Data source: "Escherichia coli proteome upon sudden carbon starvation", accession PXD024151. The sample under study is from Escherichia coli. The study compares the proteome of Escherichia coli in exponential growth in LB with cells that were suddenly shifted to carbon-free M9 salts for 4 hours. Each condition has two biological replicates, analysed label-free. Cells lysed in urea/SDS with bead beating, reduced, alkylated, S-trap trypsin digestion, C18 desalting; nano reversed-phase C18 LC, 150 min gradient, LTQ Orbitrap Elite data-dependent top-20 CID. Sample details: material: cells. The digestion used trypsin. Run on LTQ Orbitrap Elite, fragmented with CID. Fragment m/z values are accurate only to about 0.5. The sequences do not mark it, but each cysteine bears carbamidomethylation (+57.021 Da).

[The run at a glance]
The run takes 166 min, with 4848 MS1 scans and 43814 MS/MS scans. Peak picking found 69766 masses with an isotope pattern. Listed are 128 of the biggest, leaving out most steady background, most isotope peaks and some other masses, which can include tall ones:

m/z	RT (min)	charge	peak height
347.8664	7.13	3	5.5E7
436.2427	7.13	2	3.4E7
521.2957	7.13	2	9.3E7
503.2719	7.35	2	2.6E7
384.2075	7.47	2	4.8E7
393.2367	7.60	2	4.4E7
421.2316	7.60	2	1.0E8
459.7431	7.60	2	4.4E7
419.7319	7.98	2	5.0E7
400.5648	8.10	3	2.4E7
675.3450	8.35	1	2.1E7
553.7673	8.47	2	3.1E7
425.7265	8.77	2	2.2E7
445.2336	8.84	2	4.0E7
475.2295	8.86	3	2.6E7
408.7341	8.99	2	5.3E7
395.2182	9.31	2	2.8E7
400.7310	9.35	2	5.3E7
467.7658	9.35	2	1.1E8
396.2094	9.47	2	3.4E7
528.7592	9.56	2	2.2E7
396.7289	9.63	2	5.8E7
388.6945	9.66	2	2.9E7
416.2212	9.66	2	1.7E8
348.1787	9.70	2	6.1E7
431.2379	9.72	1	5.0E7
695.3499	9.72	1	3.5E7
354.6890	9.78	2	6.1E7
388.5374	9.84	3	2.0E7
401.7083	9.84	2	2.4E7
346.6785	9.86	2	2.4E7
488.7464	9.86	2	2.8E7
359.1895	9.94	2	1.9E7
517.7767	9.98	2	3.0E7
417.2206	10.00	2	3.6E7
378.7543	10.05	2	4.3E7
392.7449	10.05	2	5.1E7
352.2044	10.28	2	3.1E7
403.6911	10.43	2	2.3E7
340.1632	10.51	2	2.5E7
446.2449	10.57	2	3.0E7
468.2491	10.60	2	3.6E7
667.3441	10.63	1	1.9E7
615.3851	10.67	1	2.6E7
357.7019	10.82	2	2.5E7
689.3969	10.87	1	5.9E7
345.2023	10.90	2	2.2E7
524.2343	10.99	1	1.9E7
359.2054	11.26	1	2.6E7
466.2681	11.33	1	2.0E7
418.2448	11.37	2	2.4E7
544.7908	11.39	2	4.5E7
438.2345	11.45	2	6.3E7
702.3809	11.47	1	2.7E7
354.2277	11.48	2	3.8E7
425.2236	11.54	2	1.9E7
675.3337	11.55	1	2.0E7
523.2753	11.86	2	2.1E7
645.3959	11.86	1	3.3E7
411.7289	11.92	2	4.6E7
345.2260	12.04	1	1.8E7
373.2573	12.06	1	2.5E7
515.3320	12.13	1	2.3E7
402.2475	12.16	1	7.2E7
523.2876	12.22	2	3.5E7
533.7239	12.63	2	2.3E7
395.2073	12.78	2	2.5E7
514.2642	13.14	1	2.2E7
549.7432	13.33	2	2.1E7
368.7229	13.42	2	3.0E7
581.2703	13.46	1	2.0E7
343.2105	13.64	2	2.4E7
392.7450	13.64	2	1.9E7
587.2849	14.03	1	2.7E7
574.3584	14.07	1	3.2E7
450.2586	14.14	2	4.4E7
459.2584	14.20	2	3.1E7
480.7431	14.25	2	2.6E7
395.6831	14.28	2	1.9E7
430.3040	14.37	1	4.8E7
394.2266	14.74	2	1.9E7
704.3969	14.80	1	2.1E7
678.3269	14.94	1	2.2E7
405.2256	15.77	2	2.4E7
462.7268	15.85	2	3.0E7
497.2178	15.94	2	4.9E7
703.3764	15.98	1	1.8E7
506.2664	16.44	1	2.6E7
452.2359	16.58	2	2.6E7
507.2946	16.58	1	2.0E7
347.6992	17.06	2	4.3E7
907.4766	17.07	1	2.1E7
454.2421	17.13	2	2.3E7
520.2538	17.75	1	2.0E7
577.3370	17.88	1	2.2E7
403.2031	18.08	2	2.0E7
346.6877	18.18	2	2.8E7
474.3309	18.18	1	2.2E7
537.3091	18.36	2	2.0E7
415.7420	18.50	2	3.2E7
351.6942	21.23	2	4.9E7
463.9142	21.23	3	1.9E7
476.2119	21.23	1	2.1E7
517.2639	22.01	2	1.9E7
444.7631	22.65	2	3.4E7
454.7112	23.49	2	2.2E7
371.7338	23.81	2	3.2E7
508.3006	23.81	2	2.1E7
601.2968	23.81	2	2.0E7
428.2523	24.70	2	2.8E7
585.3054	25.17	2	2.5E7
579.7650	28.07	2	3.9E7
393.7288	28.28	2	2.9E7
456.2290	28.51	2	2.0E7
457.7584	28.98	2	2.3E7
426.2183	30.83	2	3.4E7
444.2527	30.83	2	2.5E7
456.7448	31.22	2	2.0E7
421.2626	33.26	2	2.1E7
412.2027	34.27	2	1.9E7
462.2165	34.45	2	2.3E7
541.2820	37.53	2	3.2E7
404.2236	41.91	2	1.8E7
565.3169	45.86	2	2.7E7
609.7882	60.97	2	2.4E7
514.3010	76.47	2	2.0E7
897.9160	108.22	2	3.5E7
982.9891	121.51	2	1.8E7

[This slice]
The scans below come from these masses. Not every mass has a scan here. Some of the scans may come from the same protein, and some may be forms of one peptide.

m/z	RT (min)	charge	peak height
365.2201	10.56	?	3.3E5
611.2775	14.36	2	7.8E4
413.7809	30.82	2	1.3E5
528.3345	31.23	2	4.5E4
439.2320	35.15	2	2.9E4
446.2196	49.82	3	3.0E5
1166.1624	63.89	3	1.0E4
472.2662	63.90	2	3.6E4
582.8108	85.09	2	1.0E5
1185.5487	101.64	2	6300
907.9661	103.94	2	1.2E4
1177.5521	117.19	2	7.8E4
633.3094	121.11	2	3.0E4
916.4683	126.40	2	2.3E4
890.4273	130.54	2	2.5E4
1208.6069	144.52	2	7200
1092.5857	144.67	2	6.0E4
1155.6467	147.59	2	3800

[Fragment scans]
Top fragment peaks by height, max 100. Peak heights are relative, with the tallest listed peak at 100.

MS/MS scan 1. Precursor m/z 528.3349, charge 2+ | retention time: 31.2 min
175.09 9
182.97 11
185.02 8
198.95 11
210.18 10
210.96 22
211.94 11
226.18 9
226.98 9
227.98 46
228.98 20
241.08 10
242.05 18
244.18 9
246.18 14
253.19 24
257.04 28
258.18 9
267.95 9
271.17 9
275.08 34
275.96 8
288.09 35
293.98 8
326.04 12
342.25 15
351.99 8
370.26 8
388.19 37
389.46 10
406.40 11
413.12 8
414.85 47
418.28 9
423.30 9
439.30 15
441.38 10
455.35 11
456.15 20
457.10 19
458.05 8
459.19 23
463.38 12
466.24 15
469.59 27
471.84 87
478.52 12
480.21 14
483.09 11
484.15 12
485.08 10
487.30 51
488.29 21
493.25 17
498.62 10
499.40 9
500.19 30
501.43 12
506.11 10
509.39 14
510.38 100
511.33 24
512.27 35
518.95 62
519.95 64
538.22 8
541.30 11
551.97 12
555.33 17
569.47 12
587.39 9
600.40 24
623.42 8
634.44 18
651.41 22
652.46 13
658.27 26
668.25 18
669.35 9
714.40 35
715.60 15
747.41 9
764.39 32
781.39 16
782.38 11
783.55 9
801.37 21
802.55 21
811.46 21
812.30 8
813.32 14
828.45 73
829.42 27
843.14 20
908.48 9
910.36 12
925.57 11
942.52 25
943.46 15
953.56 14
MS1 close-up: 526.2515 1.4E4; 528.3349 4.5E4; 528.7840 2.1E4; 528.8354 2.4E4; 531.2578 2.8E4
Interpretation: INNNIVLKK 99%
Peaks accounted for: {"y2": 275.08, "y3": 388.19, "y4": 487.30, "y5": 600.40, "y6": 714.40, "y7": 828.45, "y7^2+": 414.85, "y8": 942.52, "y8^2+": 471.84, "b2": 227.98, "b3": 342.25, "b4": 456.15, "b6": 668.25, "b7": 781.39, "y7-NH3": 811.46, "b2-NH3": 210.96, "b7-NH3": 764.39, "precursor-H2O^2+": 518.95, "y4 M+1": 488.29, "b6 M+1": 669.35, "y6 M+1": 715.60, "y7-NH3 M+1": 812.30, "y7 M+1": 829.42, "y8 M+1": 943.46}

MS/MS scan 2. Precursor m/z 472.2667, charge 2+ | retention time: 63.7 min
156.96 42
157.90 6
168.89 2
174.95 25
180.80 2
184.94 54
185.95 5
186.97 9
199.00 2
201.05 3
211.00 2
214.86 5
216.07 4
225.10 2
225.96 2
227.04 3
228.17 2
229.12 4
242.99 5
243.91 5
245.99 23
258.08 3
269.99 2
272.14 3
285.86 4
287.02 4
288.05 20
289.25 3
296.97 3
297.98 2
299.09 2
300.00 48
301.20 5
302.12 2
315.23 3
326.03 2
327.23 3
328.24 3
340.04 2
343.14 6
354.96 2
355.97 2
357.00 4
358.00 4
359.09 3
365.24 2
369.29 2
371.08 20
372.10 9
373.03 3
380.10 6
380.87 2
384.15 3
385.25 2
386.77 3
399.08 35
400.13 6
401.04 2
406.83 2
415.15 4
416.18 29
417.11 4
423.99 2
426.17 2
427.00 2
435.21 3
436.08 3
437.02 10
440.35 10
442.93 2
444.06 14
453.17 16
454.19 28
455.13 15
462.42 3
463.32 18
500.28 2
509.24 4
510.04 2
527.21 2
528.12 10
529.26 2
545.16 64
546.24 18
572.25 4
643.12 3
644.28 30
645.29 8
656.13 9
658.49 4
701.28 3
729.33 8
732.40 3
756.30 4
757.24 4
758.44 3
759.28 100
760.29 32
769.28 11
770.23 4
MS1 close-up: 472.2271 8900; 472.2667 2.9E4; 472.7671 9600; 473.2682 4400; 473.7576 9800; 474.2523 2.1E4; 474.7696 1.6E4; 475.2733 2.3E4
Interpretation: ALDVEQIR 99%
Peaks accounted for: {"y1": 174.95, "y2": 288.05, "y3": 416.18, "y4": 545.16, "y5": 644.28, "y6": 759.28, "b2": 184.94, "b3": 300.00, "b4": 399.08, "b5": 528.12, "b6": 656.13, "b7": 769.28, "y4-H2O": 527.21, "a2": 156.96, "a4 or y6-H2O^2+": 371.08, "precursor-H2O^2+": 463.32, "b4 M+1": 400.13, "y3 M+1": 417.11, "b5 M+1": 529.26, "y4 M+1": 546.24, "y5 M+1": 645.29, "y6 M+1": 760.29, "b7 M+1": 770.23}

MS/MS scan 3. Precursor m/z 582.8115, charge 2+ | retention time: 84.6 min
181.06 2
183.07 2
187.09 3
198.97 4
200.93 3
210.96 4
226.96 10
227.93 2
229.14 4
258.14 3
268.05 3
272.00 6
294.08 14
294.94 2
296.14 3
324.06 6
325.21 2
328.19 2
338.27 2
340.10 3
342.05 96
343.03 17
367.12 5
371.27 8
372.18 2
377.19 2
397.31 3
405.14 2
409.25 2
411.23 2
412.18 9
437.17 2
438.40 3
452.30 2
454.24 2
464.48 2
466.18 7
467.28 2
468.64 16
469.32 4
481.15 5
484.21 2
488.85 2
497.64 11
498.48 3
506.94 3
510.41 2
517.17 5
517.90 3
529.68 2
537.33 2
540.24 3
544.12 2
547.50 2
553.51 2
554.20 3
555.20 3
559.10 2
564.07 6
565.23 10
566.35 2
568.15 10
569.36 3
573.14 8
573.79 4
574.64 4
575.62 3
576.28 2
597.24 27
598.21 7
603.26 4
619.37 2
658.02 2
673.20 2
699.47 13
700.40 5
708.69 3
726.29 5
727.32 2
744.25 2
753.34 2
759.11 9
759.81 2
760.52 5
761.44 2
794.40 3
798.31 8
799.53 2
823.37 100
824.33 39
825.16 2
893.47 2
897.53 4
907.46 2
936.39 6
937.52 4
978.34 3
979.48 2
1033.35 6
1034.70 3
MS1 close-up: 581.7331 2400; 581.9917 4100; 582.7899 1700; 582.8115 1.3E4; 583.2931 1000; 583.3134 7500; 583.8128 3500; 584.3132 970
Interpretation: MPLPEPEVPR 99%
Peaks accounted for: {"y2": 272.00, "y3": 371.27, "y5": 597.24, "y6": 726.29, "y7": 823.37, "y7^2+": 412.18, "y8": 936.39, "y8^2+": 468.64, "b3": 342.05, "b5": 568.15, "b7": 794.40, "b2-H2O": 210.96, "b3-H2O": 324.06, "a2": 200.93, "y3 M+1": 372.18, "y5 M+1": 598.21, "y6 M+1": 727.32, "y7 M+1": 824.33, "y8 M+1": 937.52}

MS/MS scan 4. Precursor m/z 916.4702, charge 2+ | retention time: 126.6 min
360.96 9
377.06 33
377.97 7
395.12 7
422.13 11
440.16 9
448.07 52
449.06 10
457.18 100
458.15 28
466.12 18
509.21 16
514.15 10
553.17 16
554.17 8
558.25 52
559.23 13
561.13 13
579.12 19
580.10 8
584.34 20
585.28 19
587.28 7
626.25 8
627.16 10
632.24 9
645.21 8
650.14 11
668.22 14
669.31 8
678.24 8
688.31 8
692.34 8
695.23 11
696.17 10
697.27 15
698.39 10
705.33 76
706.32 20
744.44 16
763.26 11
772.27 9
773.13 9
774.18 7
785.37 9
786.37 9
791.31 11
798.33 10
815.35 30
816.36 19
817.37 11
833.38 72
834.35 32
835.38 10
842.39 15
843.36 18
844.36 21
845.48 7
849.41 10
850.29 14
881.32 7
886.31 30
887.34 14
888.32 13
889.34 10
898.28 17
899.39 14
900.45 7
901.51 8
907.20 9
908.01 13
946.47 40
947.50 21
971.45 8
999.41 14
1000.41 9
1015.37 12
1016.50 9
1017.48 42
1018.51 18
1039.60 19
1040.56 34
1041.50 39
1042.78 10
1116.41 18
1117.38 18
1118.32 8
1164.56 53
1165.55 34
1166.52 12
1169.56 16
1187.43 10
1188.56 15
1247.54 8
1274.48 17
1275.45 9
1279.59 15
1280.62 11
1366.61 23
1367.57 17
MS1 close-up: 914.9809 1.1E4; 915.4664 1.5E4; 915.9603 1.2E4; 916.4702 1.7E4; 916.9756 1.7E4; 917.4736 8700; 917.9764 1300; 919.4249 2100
Interpretation: (-17.03)-QPVSASDFALQFTPGKR 90%
Peaks accounted for: {"y4": 457.18, "y5": 558.25, "y6": 705.33, "y7": 833.38, "y8": 946.47, "y9": 1017.48, "y9^2+": 509.21, "y10": 1164.56, "y11": 1279.59, "y12": 1366.61, "b4": 395.12, "b5": 466.12, "b6": 553.17, "b7": 668.22, "b8": 815.35, "b9": 886.31, "b10": 999.41, "b12": 1274.48, "y4-NH3": 440.16, "y6-NH3": 688.31, "b4-H2O": 377.06, "b5-H2O": 448.07, "b7-H2O": 650.14, "y4 M+1": 458.15, "b6 M+1": 554.17, "y5 M+1": 559.23, "y6 M+1": 706.32, "y7 M+1": 834.35, "b9 M+1": 887.34, "y8 M+1": 947.50, "b10 M+1": 1000.41, "y9 M+1": 1018.51, "y10 M+1": 1165.55, "b12 M+1": 1275.45, "y11 M+1": 1280.62, "y12 M+1": 1367.57}

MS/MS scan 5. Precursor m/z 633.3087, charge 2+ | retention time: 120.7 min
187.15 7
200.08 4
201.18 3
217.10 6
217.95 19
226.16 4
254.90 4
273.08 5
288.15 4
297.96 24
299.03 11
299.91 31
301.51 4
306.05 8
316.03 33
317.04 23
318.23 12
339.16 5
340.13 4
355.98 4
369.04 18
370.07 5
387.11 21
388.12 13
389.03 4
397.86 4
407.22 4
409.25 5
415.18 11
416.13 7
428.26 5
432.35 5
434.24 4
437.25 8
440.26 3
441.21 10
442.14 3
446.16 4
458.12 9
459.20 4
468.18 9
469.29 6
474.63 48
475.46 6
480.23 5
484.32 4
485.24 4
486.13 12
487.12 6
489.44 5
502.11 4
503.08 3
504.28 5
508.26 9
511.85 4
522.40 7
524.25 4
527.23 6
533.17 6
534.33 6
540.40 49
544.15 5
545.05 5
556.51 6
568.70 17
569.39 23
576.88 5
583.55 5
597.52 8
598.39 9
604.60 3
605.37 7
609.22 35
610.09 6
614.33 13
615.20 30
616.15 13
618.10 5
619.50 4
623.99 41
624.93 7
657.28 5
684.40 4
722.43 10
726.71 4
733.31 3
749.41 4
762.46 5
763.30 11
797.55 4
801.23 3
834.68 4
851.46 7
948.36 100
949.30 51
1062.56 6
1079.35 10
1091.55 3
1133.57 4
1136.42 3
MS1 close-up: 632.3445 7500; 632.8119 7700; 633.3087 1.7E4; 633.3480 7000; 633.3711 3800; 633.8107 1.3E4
Interpretation: VSMPEITAMMR 99%
Peaks accounted for: {"y2": 306.05, "y3": 437.25, "y4": 508.26, "y5": 609.22, "y6": 722.43, "y7": 851.46, "y8": 948.36, "y8^2+": 474.63, "y9": 1079.35, "y9^2+": 540.40, "b2": 187.15, "b4": 415.18, "b5": 544.15, "b6": 657.28, "b10": 1091.55, "y2-H2O": 288.15, "a4": 387.11, "precursor-H2O^2+": 623.99, "y5 M+1": 610.09, "y8 M+1": 949.30}

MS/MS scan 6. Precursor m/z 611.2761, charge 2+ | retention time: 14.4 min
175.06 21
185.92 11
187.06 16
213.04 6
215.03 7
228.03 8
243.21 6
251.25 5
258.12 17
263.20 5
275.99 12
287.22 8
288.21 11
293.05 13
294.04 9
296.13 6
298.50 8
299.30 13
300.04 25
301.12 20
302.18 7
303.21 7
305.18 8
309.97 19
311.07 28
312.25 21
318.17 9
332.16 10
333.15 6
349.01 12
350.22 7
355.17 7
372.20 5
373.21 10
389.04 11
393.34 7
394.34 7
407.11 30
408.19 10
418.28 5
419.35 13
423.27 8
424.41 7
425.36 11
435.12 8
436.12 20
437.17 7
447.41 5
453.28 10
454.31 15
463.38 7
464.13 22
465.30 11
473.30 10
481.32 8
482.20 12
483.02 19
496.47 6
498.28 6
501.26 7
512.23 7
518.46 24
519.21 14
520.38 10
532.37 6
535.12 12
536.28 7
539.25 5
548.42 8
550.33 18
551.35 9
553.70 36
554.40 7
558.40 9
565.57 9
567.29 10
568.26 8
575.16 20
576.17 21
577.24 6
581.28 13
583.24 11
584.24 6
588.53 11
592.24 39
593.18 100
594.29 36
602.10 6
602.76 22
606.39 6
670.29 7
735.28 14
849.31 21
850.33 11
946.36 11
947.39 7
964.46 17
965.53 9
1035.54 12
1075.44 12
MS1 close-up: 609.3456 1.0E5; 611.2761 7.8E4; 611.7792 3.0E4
Interpretation: not identified

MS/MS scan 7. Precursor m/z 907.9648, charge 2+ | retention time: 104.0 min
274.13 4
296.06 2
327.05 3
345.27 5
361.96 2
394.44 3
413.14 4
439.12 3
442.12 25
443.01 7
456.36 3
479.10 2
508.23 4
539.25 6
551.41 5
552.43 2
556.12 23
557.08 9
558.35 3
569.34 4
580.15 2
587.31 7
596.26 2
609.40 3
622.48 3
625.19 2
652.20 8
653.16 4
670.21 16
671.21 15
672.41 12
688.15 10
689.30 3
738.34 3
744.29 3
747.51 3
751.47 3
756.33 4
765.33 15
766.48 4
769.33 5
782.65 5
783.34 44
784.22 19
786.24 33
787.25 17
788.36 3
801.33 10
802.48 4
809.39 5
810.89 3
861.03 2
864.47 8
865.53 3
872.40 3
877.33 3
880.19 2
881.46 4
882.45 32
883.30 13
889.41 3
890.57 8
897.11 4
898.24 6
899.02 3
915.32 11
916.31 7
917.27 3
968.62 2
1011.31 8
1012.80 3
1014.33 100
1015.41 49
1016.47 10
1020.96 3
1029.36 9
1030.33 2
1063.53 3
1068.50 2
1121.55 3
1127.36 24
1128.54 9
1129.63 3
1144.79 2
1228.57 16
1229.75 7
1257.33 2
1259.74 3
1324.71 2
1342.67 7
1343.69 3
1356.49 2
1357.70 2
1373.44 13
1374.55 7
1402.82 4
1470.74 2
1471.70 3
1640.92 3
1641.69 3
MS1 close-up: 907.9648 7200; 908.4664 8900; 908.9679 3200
Interpretation: GSTVELTIVEDDNPAVR 99%
Peaks accounted for: {"y2": 274.13, "y4": 442.12, "y5": 556.12, "y6": 671.21, "y7": 786.24, "y8": 915.32, "y9": 1014.33, "y10": 1127.36, "y11": 1228.57, "b7": 688.15, "b8": 801.33, "b10": 1029.36, "b13": 1373.44, "y8-NH3": 898.24, "b7-H2O": 670.21, "b8-H2O": 783.34, "b9-H2O": 882.45, "b10-H2O": 1011.31, "b13-NH3": 1356.49, "a9": 872.40, "y4 M+1": 443.01, "y5 M+1": 557.08, "b7 M+1": 689.30, "b8-H2O M+1": 784.22, "y7 M+1": 787.25, "b8 M+1": 802.48, "b9-H2O M+1": 883.30, "y8 M+1": 916.31, "y9 M+1": 1015.41, "b10 M+1": 1030.33, "y10 M+1": 1128.54, "y11 M+1": 1229.75, "b13 M+1": 1374.55}

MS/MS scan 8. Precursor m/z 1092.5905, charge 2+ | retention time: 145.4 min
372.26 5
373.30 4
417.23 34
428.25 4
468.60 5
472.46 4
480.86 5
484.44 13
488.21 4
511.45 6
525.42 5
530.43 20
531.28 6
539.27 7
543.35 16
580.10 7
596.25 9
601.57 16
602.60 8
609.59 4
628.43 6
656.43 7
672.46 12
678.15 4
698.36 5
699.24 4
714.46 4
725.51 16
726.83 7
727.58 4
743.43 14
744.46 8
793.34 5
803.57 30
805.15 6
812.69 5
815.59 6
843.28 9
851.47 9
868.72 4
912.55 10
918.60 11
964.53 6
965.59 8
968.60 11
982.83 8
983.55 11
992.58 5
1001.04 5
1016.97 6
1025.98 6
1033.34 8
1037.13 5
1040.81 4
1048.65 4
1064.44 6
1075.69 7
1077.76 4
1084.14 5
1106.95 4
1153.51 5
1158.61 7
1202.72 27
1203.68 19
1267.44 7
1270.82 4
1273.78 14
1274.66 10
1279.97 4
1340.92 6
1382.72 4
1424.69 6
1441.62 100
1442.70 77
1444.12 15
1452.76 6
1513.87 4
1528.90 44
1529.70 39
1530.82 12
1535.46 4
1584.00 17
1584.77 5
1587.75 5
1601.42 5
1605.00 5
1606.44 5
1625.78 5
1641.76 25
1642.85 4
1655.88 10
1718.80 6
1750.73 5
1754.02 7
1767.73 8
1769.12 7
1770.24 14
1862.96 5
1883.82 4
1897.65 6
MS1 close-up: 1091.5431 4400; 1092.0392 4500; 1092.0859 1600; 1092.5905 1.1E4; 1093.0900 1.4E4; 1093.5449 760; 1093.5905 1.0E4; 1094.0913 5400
Interpretation: IAMVQLSPAALGNDMAAIELR 99%
Peaks accounted for: {"y3": 417.23, "y4": 530.43, "y5": 601.57, "y6": 672.46, "y7": 803.57, "y8": 918.60, "y11": 1202.72, "y12": 1273.78, "y14": 1441.62, "y15": 1528.90, "y16": 1641.76, "b5": 543.35, "b6": 656.43, "b7": 743.43, "b10": 982.83, "b16": 1584.00, "b5-H2O": 525.42, "b7-H2O": 725.51, "b10-H2O": 964.53, "b10-NH3": 965.59, "b11-H2O": 1077.76, "y4 M+1": 531.28, "y5 M+1": 602.60, "b7 M+1": 744.46, "y11 M+1": 1203.68, "y12 M+1": 1274.66, "y14 M+1": 1442.70, "y15 M+1": 1529.70, "y16 M+1": 1642.85}

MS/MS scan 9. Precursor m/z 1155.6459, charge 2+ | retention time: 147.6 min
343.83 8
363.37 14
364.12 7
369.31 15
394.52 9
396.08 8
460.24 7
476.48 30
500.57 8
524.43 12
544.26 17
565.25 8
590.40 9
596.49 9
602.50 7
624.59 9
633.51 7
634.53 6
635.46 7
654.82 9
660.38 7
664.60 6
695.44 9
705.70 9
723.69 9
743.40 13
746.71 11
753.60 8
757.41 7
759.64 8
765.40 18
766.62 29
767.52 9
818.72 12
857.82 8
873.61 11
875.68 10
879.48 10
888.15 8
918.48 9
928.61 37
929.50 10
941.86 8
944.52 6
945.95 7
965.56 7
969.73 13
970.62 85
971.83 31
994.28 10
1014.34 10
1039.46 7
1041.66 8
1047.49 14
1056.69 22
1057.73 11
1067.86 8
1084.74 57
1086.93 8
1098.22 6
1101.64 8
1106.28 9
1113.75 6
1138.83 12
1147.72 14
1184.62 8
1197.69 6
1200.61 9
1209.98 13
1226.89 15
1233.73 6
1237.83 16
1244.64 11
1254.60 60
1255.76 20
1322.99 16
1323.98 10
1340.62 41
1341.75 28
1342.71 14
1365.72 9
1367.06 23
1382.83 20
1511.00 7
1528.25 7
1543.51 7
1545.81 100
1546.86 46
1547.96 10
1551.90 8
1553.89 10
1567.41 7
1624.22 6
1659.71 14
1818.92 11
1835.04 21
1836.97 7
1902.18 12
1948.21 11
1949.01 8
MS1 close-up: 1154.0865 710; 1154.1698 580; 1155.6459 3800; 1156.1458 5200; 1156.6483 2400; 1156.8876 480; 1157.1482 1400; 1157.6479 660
Interpretation: (-17.03)-QALLDKIYQGLNPGGALVLSEK 99%
Peaks accounted for: {"y3": 363.37, "y4": 476.48, "y7": 759.64, "y9": 873.61, "y10": 970.62, "y11": 1084.74, "y12": 1197.69, "y13": 1254.60, "y14": 1382.83, "y15": 1545.81, "y18": 1902.18, "b5": 524.43, "b7": 765.40, "b8": 928.61, "b9": 1056.69, "b10": 1113.75, "b11": 1226.89, "b12": 1340.62, "b15": 1551.90, "b18": 1835.04, "b19": 1948.21, "y13-NH3": 1237.83, "y14-NH3": 1365.72, "b6-NH3": 635.46, "b9-NH3": 1039.46, "b8 M+1": 929.50, "b9 M+1": 1057.73, "y13 M+1": 1255.76, "b12 M+1": 1341.75, "y15 M+1": 1546.86}

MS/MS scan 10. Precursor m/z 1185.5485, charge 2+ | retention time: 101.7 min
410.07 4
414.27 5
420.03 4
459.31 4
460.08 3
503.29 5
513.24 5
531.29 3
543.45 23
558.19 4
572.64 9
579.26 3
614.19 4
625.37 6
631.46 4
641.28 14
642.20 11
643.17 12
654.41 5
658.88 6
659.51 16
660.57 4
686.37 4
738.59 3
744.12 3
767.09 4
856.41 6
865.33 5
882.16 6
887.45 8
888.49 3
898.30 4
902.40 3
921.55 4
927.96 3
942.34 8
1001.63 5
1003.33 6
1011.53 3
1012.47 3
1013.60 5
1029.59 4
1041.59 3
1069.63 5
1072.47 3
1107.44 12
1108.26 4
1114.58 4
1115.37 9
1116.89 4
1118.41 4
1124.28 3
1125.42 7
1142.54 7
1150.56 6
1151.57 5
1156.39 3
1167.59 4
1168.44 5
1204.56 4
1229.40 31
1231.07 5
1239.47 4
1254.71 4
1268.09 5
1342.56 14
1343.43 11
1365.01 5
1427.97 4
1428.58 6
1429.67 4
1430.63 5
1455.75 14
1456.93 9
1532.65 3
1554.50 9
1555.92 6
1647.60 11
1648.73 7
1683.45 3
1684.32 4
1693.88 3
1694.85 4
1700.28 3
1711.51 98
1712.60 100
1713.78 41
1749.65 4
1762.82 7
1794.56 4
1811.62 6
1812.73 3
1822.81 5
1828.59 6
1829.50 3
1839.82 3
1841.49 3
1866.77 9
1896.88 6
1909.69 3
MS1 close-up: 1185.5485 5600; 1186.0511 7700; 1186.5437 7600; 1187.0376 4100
Interpretation: MTANLQPGEYDM(+15.99)TCGLLTNPK 90%
Peaks accounted for: {"y4": 459.31, "y5": 572.64, "y8": 902.40, "y10": 1150.56, "y12": 1428.58, "y15": 1711.51, "y16": 1839.82, "b5": 531.29, "b6": 659.51, "b9": 942.34, "y15-H2O": 1693.88, "y16-NH3": 1822.81, "b5-H2O": 513.24, "b6-H2O": 641.28, "a5": 503.29, "a6": 631.46, "b6 M+1": 660.57, "y10 M+1": 1151.57, "y12 M+1": 1429.67, "y15 M+1": 1712.60}

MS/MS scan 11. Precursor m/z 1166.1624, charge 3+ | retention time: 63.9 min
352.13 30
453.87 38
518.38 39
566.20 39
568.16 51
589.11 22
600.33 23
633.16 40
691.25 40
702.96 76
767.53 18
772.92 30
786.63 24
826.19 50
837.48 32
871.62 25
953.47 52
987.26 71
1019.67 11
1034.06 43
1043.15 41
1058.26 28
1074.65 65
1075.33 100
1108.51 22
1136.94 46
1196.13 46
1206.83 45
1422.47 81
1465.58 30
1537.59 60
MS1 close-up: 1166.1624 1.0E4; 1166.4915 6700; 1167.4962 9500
Interpretation: not identified

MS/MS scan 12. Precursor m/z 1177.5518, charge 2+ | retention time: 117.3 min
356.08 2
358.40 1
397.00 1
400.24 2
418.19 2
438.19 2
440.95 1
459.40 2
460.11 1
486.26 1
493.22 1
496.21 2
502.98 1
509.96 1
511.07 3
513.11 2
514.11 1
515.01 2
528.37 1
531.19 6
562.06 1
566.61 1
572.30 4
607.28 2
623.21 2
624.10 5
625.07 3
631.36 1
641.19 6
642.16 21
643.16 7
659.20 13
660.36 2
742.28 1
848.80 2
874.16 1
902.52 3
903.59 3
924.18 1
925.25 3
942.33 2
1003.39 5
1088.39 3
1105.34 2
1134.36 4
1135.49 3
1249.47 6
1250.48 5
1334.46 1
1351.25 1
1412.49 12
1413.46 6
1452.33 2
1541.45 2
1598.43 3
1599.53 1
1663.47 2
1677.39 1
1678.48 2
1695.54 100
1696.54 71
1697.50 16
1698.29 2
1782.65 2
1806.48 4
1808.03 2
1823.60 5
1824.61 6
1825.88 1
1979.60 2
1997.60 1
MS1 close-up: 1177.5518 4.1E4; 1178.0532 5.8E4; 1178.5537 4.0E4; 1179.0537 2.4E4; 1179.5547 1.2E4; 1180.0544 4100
Compared with scan 10, the neutral mass is about 15.99 Da lighter. Shared peaks include that scan's b5, b6, y5 and y8. Shifted by that mass: scan 10's y10 to 1134.36, y12 to 1412.49, y15 to 1695.54, y16 to 1823.60.
Interpretation: MTANLQPGEYDMTCGLLTNPK 99%
Peaks accounted for: {"y5": 572.30, "y8": 902.52, "y9": 1003.39, "y10": 1134.36, "y11": 1249.47, "y12": 1412.49, "y13": 1541.45, "y14": 1598.43, "y15": 1695.54, "y16": 1823.60, "b5": 531.19, "b6": 659.20, "y15-NH3": 1678.48, "b5-H2O": 513.11, "b6-H2O": 641.19, "b6-NH3": 642.16, "b9-NH3": 925.25, "b10-NH3": 1088.39, "b6-NH3 M+1": 643.16, "b6 M+1": 660.36, "y10 M+1": 1135.49, "y11 M+1": 1250.48, "y12 M+1": 1413.46, "y14 M+1": 1599.53, "y15 M+1": 1696.54, "y16 M+1": 1824.61}

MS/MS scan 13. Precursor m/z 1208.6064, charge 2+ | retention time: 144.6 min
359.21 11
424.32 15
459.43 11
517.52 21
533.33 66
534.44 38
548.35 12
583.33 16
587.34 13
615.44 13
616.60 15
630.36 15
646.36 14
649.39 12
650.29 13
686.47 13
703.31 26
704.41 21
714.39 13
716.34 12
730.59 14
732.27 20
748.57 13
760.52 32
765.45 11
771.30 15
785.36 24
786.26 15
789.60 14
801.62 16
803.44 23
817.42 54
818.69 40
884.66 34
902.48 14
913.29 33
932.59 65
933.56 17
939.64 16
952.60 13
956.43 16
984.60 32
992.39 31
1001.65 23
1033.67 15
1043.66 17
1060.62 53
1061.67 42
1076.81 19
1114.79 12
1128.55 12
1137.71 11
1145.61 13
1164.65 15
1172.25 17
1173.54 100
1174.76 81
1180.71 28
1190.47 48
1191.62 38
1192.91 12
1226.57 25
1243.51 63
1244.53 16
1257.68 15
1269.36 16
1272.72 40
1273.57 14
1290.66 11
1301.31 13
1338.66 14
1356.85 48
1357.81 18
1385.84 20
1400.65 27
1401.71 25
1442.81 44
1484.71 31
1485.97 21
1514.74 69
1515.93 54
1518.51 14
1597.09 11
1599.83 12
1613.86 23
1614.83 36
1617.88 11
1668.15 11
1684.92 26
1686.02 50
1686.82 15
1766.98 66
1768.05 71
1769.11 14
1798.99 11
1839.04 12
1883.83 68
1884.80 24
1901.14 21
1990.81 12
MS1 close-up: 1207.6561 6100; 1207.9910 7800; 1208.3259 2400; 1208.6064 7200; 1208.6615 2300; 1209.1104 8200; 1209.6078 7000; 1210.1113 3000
Interpretation: SAEEMALAVNQVIQDGGGLCVVR 99%
Peaks accounted for: {"y4": 533.33, "y5": 646.36, "y6": 703.31, "y7": 760.52, "y8": 817.42, "y9": 932.59, "y10": 1060.62, "y11": 1173.54, "y11^2+": 587.34, "y12": 1272.72, "y13": 1400.65, "y14": 1514.74, "y15": 1613.86, "y16": 1684.92, "b5": 548.35, "b7": 732.27, "b8": 803.44, "b9": 902.48, "b12": 1243.51, "b13": 1356.85, "b14": 1484.71, "b15": 1599.83, "b19": 1883.83, "y6-NH3": 686.47, "b7-H2O": 714.39, "b8-H2O": 785.36, "b12-NH3": 1226.57, "b13-H2O": 1338.66, "b8-H2O M+1": 786.26, "y9 M+1": 933.56, "y10 M+1": 1061.67, "b12 M+1": 1244.53, "y12 M+1": 1273.57, "b13 M+1": 1357.81, "y13 M+1": 1401.71, "y14 M+1": 1515.93, "b19 M+1": 1884.80}

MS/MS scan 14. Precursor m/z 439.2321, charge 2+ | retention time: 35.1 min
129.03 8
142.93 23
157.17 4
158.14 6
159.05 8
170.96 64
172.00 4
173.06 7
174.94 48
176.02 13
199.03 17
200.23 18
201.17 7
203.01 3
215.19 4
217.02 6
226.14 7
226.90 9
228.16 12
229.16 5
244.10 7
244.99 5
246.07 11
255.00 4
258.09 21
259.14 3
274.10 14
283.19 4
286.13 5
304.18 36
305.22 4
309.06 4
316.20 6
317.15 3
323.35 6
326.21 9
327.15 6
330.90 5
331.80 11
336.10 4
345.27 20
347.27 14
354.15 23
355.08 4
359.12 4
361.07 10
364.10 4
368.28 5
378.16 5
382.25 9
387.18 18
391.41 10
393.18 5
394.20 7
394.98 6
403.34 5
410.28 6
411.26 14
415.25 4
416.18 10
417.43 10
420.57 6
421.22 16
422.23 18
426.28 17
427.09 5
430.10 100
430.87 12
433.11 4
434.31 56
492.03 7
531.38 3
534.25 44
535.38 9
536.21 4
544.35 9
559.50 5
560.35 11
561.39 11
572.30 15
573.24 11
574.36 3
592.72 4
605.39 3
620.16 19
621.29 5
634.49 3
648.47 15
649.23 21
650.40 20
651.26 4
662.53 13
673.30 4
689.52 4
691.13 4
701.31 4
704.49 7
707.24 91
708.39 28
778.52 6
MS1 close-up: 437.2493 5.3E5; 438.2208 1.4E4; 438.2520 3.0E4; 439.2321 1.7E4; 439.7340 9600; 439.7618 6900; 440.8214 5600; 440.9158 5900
Interpretation: VASWSTAR 99%
Peaks accounted for: {"y1": 174.94, "y2": 246.07, "y3": 347.27, "y4": 434.31, "y5": 620.16, "y6": 707.24, "y6^2+": 354.15, "b2": 170.96, "b3": 258.09, "a2": 142.93, "precursor-H2O^2+": 430.10, "imm W": 159.05, "y5 M+1": 621.29, "y6 M+1": 708.39}

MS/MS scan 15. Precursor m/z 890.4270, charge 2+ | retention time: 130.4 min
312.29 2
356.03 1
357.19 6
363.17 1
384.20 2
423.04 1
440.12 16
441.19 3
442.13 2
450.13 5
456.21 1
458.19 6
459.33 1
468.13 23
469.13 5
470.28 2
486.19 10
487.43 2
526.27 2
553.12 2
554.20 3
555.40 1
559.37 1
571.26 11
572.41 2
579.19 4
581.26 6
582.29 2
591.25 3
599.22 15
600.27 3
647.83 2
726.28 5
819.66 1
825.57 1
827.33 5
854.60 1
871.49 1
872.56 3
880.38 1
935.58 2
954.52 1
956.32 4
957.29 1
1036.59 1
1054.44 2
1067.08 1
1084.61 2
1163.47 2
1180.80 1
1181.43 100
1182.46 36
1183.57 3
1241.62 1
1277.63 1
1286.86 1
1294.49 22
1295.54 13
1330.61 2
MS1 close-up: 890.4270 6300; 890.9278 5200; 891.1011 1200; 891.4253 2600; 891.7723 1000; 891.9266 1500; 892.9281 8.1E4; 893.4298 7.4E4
Interpretation: ELGWLPQETFESGMR 99%
Peaks accounted for: {"y4": 450.13, "y5": 579.19, "y6": 726.28, "y7": 827.33, "y8": 956.32, "y10": 1181.43, "y10^2+": 591.25, "y11": 1294.49, "b4": 486.19, "b5": 599.22, "b4-H2O": 468.13, "b5-H2O": 581.26, "a4": 458.19, "a5": 571.26, "b5-H2O M+1": 582.29, "b5 M+1": 600.27, "y8 M+1": 957.29, "y10 M+1": 1182.46, "y11 M+1": 1295.54}

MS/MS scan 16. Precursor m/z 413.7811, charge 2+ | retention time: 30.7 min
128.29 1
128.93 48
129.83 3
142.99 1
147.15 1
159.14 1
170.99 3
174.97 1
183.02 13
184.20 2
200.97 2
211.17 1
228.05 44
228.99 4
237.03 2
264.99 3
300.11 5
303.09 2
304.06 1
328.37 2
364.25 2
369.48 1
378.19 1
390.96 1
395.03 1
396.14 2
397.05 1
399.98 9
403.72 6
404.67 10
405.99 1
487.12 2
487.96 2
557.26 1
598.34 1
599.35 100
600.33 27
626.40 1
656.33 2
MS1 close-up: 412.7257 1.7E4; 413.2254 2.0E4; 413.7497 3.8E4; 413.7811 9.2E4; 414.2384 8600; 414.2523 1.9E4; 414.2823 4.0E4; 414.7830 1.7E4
Interpretation: VKPITLR 80%; alternatively something unlisted 20%
Peaks accounted for: {"y5": 599.35, "y5^2+": 300.11, "y6^2+": 364.25, "b2": 228.05, "precursor-H2O^2+": 404.67, "y5 M+1": 600.33}

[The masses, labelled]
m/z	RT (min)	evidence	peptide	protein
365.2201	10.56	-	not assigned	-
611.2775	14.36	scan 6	not assigned	-
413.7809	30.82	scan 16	VKPITLR (uncertain)	proP, if the peptide is right
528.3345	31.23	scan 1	INNNIVLKK	yehS
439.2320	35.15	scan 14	VASWSTAR	ade
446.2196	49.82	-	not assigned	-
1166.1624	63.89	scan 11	not assigned	-
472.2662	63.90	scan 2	ALDVEQIR	dnaX
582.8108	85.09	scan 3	MPLPEPEVPR	dnaX
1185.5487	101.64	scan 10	MTANLQPGEYDM(+15.99)TCGLLTNPK	efeO
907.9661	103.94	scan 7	GSTVELTIVEDDNPAVR	dnaX
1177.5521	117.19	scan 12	MTANLQPGEYDMTCGLLTNPK	efeO
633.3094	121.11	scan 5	VSMPEITAMMR	yehS
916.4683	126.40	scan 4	(-17.03)-QPVSASDFALQFTPGKR	ade
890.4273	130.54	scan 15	ELGWLPQETFESGMR	rffG
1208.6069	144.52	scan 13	SAEEMALAVNQVIQDGGGLCVVR	ade
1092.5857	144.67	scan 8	IAMVQLSPAALGNDMAAIELR	dnaX
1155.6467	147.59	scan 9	(-17.03)-QALLDKIYQGLNPGGALVLSEK	cmoA

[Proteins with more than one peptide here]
- Scans 1 and 5: 2 peptides of Uncharacterized protein YehS (yehS, P33355). These scans cover residues 84-92 and 115-125 of its 156 residues.
- Scans 2, 3, 7 and 8: 4 peptides of DNA polymerase III subunit tau (dnaX, P06710). These scans cover residues 177-184, 292-312, 363-372 and 581-597 of its 643 residues.
- Scans 4, 13 and 14: 3 peptides of Adenine deaminase (ade, P31441). These scans cover residues 318-325, 391-407 and 484-506 of its 588 residues.